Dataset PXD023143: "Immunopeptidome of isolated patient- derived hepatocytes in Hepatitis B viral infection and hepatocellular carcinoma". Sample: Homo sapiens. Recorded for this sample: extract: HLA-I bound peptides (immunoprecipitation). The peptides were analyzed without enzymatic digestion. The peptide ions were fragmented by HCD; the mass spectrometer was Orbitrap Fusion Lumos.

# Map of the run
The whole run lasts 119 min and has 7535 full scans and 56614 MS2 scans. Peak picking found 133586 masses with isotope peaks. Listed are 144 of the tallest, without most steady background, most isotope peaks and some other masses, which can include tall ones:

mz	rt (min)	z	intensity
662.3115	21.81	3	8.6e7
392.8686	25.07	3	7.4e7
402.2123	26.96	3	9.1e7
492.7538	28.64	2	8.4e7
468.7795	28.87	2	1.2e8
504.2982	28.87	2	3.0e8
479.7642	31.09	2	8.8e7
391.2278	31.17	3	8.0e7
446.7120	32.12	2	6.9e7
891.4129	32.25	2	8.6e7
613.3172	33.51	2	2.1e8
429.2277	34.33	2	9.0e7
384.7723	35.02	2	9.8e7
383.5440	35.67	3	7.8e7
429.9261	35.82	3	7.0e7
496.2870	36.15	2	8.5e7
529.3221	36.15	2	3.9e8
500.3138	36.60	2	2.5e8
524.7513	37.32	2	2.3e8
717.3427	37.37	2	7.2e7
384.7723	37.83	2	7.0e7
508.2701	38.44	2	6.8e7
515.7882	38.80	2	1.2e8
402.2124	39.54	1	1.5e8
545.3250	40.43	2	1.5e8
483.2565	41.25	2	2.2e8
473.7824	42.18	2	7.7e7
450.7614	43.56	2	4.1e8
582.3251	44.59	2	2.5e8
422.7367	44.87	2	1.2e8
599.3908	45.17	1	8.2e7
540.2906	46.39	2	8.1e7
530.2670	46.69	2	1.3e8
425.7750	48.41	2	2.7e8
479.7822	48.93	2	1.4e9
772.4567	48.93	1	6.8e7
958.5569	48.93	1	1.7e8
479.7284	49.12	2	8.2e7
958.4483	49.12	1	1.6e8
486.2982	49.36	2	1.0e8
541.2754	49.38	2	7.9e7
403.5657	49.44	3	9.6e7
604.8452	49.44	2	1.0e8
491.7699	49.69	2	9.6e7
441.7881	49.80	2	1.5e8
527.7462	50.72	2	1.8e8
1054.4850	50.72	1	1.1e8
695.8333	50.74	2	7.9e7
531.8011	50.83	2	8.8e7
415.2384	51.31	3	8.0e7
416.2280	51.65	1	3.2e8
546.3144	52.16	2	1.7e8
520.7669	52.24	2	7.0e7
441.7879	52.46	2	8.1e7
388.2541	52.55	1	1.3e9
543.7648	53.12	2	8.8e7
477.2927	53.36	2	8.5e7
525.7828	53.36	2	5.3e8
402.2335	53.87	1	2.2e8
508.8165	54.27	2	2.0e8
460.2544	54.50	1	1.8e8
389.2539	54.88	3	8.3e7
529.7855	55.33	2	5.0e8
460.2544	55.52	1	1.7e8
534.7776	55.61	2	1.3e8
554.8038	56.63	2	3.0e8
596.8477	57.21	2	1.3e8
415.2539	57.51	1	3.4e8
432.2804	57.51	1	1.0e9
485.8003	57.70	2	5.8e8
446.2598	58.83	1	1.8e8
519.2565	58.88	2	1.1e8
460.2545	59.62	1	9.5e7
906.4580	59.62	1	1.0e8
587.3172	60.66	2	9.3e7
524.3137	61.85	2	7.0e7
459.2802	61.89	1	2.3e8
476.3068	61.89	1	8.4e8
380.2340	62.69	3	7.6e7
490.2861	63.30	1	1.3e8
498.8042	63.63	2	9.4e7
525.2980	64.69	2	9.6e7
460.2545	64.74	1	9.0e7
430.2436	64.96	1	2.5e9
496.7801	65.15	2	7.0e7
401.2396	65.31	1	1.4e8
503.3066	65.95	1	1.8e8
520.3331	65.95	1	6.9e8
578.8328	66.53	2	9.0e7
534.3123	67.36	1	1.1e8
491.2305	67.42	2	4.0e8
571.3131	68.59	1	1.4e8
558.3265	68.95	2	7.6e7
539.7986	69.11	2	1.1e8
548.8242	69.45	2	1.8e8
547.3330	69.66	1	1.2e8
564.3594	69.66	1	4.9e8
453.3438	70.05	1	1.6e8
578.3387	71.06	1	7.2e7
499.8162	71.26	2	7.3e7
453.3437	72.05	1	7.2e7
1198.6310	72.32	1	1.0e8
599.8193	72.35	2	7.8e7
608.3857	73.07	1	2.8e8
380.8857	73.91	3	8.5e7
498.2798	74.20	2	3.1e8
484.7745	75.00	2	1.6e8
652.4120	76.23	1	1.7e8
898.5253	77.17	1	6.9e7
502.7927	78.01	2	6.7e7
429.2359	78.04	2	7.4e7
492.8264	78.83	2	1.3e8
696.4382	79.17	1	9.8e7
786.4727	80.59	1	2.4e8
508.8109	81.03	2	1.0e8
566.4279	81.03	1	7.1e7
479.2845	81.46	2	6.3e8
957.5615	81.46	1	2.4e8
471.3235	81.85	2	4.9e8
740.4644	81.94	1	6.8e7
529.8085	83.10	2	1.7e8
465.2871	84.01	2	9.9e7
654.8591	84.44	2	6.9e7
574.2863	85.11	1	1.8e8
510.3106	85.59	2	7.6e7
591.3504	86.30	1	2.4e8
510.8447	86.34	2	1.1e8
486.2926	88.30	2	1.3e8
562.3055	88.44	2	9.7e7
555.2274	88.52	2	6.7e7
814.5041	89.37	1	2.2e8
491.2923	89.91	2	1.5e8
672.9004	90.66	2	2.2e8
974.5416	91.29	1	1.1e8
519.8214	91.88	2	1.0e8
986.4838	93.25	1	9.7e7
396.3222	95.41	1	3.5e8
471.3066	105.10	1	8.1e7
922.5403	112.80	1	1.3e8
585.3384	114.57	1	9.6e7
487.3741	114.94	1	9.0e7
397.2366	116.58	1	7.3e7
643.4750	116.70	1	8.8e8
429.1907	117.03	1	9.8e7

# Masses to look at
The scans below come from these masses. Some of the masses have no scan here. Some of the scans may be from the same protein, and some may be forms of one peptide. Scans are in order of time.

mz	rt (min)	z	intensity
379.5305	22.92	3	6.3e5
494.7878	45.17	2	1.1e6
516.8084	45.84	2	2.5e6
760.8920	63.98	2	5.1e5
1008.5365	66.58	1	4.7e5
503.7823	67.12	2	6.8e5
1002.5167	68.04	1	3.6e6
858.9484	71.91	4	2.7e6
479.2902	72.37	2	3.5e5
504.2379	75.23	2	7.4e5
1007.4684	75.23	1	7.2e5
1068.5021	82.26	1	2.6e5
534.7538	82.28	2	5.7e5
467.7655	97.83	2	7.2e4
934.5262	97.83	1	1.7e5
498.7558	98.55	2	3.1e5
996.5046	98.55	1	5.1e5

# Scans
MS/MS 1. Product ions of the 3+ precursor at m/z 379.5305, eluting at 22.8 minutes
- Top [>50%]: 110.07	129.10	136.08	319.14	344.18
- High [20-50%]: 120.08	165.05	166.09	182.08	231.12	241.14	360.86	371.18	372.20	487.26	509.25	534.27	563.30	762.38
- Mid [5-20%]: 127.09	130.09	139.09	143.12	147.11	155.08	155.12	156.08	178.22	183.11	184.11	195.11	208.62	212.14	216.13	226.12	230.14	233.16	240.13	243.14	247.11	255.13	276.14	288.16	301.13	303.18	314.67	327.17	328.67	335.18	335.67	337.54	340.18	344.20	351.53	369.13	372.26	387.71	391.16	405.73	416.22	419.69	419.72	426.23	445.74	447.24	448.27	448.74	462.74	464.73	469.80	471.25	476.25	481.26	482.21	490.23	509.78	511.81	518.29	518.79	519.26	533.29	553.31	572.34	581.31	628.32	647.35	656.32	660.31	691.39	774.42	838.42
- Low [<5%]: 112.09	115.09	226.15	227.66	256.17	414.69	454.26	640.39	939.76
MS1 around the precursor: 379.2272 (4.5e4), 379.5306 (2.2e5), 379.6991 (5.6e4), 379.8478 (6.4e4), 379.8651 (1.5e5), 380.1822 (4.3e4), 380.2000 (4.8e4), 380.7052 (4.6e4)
Best hit: VM[Oxidation]KDISKHY, probability 99%
Ion assignments: 182.08 is y1, 319.14 is y2, 447.24 is y3, 534.27 is y4, 647.35 is y5, 762.38 is y6, 445.74 is y7++, 519.26 is y8++, 247.11 is b2, 490.23 is b4, 301.13 is y2-H2O, 487.26 is y8-CH4SO++, 183.11 is b2-CH4SO, 426.23 is b4-CH4SO, 391.16 is int M[Oxidation]KD, 110.07 is immonium H, 136.08 is immonium Y

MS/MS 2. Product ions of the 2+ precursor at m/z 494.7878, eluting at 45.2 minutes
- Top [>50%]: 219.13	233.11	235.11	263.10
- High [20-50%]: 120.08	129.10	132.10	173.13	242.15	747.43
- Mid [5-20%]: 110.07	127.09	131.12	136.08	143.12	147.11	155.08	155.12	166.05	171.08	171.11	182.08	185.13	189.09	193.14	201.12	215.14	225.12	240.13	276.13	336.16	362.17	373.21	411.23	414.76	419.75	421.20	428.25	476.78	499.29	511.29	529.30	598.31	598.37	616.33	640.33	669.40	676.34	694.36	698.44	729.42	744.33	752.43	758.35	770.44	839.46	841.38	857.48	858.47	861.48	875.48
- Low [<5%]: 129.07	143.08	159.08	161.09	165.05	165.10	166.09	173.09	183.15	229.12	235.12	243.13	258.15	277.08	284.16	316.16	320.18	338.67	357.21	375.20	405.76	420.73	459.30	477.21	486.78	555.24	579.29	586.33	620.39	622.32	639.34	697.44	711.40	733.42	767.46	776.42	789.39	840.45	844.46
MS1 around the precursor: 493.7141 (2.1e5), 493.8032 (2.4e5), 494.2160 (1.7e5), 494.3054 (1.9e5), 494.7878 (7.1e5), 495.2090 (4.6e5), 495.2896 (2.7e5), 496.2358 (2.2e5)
Best hit: IQKEVATSL, probability 99%
Ion assignments: 132.10 is y1, 219.13 is y2, 320.18 is y3, 747.43 is y7, 875.48 is y8, 242.15 is b2, 499.29 is b4, 669.40 is b6, 770.44 is b7, 857.48 is b8, 201.12 is y2-H2O, 373.21 is y4-H2O, 729.42 is y7-H2O, 858.47 is y8-NH3, 225.12 is b2-NH3, 752.43 is b7-H2O, 839.46 is b8-H2O, 840.45 is b8-NH3, 357.21 is int KEV, 428.25 is int KEVA

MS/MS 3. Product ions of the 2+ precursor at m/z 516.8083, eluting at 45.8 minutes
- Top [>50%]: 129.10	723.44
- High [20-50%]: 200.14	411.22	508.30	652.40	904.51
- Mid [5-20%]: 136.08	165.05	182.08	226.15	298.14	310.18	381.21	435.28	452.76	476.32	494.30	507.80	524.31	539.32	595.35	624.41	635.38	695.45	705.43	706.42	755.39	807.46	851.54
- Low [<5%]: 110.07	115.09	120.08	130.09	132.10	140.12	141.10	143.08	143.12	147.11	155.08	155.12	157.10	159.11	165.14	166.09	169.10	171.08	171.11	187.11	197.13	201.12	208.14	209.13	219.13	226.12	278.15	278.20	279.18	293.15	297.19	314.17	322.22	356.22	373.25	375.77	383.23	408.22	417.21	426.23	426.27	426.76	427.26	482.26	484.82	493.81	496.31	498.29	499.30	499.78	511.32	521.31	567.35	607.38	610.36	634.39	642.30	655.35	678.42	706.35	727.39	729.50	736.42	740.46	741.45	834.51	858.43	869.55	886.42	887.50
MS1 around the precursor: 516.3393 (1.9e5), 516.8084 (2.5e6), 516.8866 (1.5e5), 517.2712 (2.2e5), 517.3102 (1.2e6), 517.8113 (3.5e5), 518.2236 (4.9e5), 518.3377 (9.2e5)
Best hit: KPAELIAKY, probability 99%
Ion assignments: 182.08 is y1, 310.18 is y2, 381.21 is y3, 494.30 is y4, 607.38 is y5, 736.42 is y6, 807.46 is y7, 904.51 is y8, 452.76 is y8++, 226.15 is b2, 297.19 is b3, 426.23 is b4, 539.32 is b5, 652.40 is b6, 723.44 is b7, 851.54 is b8, 426.27 is b8++, 293.15 is y2-NH3, 208.14 is b2-H2O, 209.13 is b2-NH3, 279.18 is b3-H2O, 408.22 is b4-H2O, 521.31 is b5-H2O, 634.39 is b6-H2O, 635.38 is b6-NH3, 705.43 is b7-H2O, 706.42 is b7-NH3, 834.51 is b8-NH3, 511.32 is a5, 624.41 is a6, 695.45 is a7, 507.80 is p-H2O++, 508.30 is p-NH3++, 141.10 is int PA-CO, 169.10 is int PA, 200.14 is int AK, 298.14 is int PAE, 314.17 is int AEL, 356.22 is int ELI, 411.22 is int PAEL, 427.26 is int AELI, 524.31 is int PAELI, 595.35 is int PAELIA, 136.08 is immonium Y

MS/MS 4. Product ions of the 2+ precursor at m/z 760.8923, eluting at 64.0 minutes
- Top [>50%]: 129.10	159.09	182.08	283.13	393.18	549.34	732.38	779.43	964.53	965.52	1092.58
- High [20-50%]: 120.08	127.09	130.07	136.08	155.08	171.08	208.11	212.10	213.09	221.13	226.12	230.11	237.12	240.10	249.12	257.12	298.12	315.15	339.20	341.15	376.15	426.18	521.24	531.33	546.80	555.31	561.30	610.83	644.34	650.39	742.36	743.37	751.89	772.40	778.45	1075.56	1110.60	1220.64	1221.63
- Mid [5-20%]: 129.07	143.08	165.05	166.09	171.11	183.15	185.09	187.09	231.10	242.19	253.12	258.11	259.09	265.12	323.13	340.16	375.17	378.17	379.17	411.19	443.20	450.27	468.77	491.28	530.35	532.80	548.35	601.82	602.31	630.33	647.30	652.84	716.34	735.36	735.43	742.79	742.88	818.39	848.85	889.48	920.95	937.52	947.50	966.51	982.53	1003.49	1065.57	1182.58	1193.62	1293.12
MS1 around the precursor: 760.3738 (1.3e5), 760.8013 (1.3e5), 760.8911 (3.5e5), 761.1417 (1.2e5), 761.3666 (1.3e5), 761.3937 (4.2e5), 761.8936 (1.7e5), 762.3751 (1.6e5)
Best hit: QPIKVTEWQQTY, probability 99%
Ion assignments: 182.08 is y1, 283.13 is y2, 411.19 is y3, 1182.58 is y9, 226.12 is b2, 339.20 is b3, 982.53 is b8, 1110.60 is b9, 265.12 is y2-H2O, 393.18 is y3-H2O, 521.24 is y4-H2O, 208.11 is b2-H2O, 450.27 is b4-NH3, 548.35 is b5-H2O, 549.34 is b5-NH3, 650.39 is b6-NH3, 778.45 is b7-H2O, 779.43 is b7-NH3, 964.53 is b8-H2O, 965.52 is b8-NH3, 1092.58 is b9-H2O, 546.80 is b9-H2O++, 1220.64 is b10-H2O, 1221.63 is b10-NH3, 610.83 is b10-H2O++, 751.89 is p-H2O++, 212.10 is int QT-H2O, 213.09 is int TE-H2O, 230.11 is int QT, 231.10 is int TE, 242.19 is int IK, 257.12 is int QQ, 315.15 is int WQ, 443.20 is int WQQ, 136.08 is immonium Y, 159.09 is immonium W

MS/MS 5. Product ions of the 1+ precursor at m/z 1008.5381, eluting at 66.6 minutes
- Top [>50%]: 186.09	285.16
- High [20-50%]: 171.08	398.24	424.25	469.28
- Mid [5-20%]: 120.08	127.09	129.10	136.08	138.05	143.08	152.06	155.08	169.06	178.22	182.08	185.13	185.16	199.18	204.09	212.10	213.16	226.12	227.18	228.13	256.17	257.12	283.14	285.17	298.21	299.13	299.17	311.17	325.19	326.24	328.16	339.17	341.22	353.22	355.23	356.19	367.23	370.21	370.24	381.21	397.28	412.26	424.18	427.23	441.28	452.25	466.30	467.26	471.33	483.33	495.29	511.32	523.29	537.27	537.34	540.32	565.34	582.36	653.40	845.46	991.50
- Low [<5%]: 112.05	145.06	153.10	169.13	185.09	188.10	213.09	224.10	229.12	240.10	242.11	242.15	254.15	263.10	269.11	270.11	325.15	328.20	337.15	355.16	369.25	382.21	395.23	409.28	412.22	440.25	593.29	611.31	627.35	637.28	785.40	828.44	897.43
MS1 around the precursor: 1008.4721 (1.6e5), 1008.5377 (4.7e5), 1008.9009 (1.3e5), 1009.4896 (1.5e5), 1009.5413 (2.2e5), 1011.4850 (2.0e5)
Best hit: GQVLIAASSY, probability 99%
Ion assignments: 182.08 is y1, 269.11 is y2, 186.09 is b2, 285.16 is b3, 398.24 is b4, 511.32 is b5, 582.36 is b6, 653.40 is b7, 593.29 is y6-H2O, 565.34 is b6-NH3, 370.24 is a4, 483.33 is a5, 991.50 is p-NH3, 256.17 is int IAA, 298.21 is int LIA, 326.24 is int VLI, 341.22 is int QVL, 369.25 is int LIAA, 397.28 is int VLIA, 136.08 is immonium Y

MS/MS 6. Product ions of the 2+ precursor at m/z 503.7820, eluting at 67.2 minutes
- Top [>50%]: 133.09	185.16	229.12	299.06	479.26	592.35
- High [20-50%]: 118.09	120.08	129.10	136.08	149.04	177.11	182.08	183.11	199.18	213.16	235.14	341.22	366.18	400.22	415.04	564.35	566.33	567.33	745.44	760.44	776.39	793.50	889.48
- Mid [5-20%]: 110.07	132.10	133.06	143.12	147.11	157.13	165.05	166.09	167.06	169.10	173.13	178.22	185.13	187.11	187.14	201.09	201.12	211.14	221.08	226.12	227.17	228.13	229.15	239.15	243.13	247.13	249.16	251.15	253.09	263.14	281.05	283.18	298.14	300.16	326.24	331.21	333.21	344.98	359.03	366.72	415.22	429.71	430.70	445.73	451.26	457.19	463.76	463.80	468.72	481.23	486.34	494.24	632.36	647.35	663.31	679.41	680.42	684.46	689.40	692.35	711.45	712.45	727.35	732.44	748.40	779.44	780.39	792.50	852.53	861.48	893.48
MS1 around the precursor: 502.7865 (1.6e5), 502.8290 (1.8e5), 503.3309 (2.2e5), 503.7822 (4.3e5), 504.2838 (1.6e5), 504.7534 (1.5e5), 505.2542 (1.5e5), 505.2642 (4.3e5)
Best hit: ILDHLPAEV, probability 99%
Ion assignments: 118.09 is y1, 247.13 is y2, 415.22 is y4, 780.39 is y7, 893.48 is y8, 227.17 is b2, 479.26 is b4, 592.35 is b5, 689.40 is b6, 760.44 is b7, 889.48 is b8, 229.12 is y2-H2O, 300.16 is y3-H2O, 647.35 is y6-H2O, 199.18 is a2, 451.26 is a4, 564.35 is a5, 732.44 is a7, 861.48 is a8, 298.14 is int PAE, 366.18 is int LDH, 110.07 is immonium H

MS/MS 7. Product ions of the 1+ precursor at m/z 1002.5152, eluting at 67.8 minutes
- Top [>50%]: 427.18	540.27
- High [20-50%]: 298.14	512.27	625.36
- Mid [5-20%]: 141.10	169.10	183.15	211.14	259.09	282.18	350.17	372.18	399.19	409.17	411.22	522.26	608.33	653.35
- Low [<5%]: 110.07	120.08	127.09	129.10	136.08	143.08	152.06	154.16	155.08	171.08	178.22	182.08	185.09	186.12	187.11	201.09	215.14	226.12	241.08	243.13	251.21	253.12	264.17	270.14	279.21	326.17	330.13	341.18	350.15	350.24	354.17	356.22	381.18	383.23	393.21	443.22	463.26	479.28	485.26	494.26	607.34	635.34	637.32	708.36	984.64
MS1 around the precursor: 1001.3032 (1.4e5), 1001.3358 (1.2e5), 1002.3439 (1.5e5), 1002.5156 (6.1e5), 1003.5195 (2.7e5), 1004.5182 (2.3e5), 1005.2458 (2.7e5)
Best hit: IPAEEIPAY, probability 99%
Ion assignments: 182.08 is y1, 253.12 is y2, 350.17 is y3, 463.26 is y4, 211.14 is b2, 282.18 is b3, 411.22 is b4, 540.27 is b5, 653.35 is b6, 393.21 is b4-H2O, 522.26 is b5-H2O, 635.34 is b6-H2O, 183.15 is a2, 383.23 is a4, 512.27 is a5, 625.36 is a6, 298.14 is int PAE, 330.13 is int AEE, 354.17 is int EEI-H2O, 372.18 is int EEI, 427.18 is int PAEE, 443.22 is int AEEI, 637.32 is int PAEEIP, 136.08 is immonium Y

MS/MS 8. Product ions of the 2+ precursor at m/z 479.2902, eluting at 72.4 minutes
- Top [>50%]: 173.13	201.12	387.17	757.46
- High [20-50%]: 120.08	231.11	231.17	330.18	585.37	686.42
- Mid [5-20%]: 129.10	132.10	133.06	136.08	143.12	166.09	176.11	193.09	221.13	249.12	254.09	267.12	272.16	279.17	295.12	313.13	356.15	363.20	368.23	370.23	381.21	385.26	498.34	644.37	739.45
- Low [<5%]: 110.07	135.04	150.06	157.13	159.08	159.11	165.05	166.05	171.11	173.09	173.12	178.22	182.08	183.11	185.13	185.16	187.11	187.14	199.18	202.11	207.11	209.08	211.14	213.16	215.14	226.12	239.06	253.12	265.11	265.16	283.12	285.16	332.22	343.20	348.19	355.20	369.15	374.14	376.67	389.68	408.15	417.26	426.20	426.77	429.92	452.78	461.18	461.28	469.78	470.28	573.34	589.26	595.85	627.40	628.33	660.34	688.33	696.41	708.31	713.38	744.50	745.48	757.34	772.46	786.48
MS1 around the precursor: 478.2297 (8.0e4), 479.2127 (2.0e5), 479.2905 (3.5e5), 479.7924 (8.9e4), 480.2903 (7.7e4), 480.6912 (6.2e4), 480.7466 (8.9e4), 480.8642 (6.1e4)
Best hit: SLATSLPRL, probability 99%
Ion assignments: 132.10 is y1, 385.26 is y3, 498.34 is y4, 585.37 is y5, 686.42 is y6, 757.46 is y7, 201.12 is b2, 272.16 is b3, 368.23 is y3-NH3, 739.45 is y7-H2O, 370.23 is y7-H2O++, 426.77 is y8-H2O++, 183.11 is b2-H2O, 355.20 is b4-H2O, 173.13 is a2, 470.28 is p-H2O++, 157.13 is int LA-CO, 173.09 is int AT, 185.13 is int LA, 211.14 is int LP

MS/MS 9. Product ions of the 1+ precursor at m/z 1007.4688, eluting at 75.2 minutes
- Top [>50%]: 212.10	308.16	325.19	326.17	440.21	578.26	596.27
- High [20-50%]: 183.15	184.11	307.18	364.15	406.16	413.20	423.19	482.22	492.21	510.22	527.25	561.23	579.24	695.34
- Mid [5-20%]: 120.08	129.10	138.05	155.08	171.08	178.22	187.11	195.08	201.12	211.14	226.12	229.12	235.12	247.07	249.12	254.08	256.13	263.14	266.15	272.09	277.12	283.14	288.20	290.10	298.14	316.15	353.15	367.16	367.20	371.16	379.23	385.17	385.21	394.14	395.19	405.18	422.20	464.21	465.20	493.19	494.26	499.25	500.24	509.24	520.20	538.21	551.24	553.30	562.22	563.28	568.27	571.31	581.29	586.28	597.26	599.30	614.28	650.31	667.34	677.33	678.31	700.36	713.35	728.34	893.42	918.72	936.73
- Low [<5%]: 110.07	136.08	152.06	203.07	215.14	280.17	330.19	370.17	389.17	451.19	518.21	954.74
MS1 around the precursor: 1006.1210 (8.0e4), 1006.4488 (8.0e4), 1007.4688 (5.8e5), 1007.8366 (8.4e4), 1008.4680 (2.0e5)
Best hit: NPLDSSVEF, probability 99%
Ion assignments: 893.42 is y8, 212.10 is b2, 325.19 is b3, 440.21 is b4, 527.25 is b5, 614.28 is b6, 713.35 is b7, 277.12 is y2-H2O, 422.20 is b4-H2O, 423.19 is b4-NH3, 509.24 is b5-H2O, 510.22 is b5-NH3, 596.27 is b6-H2O, 597.26 is b6-NH3, 695.34 is b7-H2O, 184.11 is a2, 499.25 is a5, 586.28 is a6, 272.09 is int DSS-H2O, 290.10 is int DSS, 298.14 is int LDS-H2O, 316.15 is int LDS, 326.17 is int PLD, 389.17 is int DSSV, 413.20 is int PLDS, 500.24 is int PLDSS, 599.30 is int PLDSSV, 120.08 is immonium F

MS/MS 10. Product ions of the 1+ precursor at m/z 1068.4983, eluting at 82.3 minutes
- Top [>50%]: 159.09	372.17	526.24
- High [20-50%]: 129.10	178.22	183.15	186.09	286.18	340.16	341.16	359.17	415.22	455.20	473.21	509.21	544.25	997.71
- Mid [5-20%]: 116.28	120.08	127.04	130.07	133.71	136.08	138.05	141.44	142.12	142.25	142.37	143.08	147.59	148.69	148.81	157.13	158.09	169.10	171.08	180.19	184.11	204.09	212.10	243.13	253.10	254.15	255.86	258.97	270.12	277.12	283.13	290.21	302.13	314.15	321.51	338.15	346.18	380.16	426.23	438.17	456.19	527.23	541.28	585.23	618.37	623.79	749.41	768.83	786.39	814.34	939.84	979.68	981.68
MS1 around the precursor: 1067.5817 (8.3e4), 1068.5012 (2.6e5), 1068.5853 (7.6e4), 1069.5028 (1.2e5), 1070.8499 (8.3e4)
Best hit: NAWTALETY, probability 99%
Ion assignments: 283.13 is y2, 186.09 is b2, 372.17 is b3, 473.21 is b4, 544.25 is b5, 455.20 is b4-H2O, 456.19 is b4-NH3, 526.24 is b5-H2O, 527.23 is b5-NH3, 158.09 is a2, 286.18 is int TAL, 341.16 is int AWT-H2O, 359.17 is int AWT, 415.22 is int TALE, 136.08 is immonium Y, 159.09 is immonium W

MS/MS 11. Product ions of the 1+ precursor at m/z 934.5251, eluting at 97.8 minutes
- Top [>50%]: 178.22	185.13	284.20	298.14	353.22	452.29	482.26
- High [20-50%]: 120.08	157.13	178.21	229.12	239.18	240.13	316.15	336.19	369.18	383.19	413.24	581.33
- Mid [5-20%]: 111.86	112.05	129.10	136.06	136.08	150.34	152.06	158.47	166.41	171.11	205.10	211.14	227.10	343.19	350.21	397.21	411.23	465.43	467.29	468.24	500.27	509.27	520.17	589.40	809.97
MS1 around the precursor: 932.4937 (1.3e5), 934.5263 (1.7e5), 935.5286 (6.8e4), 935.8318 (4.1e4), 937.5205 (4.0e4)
Best hit: ALVESVFGL, probability 98%
Ion assignments: 336.19 is y3, 185.13 is b2, 284.20 is b3, 413.24 is b4, 500.27 is b5, 171.11 is y2-H2O, 482.26 is b5-H2O, 581.33 is b6-H2O, 157.13 is a2, 298.14 is int VES-H2O, 316.15 is int VES, 120.08 is immonium F

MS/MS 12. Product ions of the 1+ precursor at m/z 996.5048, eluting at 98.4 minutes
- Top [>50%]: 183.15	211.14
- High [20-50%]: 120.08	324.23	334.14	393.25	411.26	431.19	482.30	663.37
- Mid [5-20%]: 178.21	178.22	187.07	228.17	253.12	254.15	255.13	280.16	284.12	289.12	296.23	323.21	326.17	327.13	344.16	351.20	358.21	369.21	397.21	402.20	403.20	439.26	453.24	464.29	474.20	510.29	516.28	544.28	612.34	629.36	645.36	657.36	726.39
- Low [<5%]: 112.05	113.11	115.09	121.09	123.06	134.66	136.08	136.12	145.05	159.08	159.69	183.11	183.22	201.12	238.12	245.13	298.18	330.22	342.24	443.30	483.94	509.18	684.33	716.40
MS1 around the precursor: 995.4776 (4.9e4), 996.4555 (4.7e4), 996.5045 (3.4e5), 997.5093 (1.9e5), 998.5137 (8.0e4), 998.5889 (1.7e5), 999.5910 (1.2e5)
Best hit: DAFPLLSAY, probability 99%
Ion assignments: 253.12 is y2, 453.24 is y4, 663.37 is y6, 187.07 is b2, 334.14 is b3, 431.19 is b4, 544.28 is b5, 657.36 is b6, 645.36 is y6-H2O, 726.39 is b7-H2O, 159.08 is a2, 403.20 is a4, 516.28 is a5, 629.36 is a6, 324.23 is int PLL, 358.21 is int FPL, 411.26 is int PLLS, 482.30 is int PLLSA, 120.08 is immonium F, 136.08 is immonium Y

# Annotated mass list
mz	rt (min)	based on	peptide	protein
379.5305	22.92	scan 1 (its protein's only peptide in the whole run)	VM[Oxidation]KDISKHY	PPP1R21 (rests on one peptide)
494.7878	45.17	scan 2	IQKEVATSL	TCAF1
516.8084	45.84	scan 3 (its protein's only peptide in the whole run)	KPAELIAKY	CUL4B (rests on one peptide)
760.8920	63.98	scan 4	QPIKVTEWQQTY	JUP
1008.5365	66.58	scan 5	GQVLIAASSY	TCAF1 (or a close relative)
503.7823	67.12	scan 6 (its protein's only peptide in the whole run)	ILDHLPAEV	HSD17B2 (rests on one peptide)
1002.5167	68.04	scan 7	IPAEEIPAY	TCAF1
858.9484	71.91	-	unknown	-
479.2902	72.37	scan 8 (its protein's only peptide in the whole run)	SLATSLPRL	TTI1 (rests on one peptide)
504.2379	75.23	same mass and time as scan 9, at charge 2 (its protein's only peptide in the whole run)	NPLDSSVEF	SCGN (rests on one peptide)
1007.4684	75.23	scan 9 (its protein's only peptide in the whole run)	NPLDSSVEF	SCGN (rests on one peptide)
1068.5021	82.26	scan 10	NAWTALETY	TCAF1
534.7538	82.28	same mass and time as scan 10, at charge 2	NAWTALETY	TCAF1
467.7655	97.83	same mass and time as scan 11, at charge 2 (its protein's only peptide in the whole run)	ALVESVFGL	HYKK (rests on one peptide)
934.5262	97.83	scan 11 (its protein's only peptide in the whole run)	ALVESVFGL	HYKK (rests on one peptide)
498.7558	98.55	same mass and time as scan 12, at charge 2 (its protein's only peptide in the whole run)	DAFPLLSAY	GSTP1 (rests on one peptide)
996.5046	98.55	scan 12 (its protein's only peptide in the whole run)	DAFPLLSAY	GSTP1 (rests on one peptide)

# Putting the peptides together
- Scans 2, 5, 7 and 10: 4 peptides of TRPM8 channel-associated factor 1 (TCAF1, Q9Y4C2). These scans cover residues 45-54, 450-458, 825-833 and 892-900 of its 921 residues. 1 of the peptides could also come from a close relative.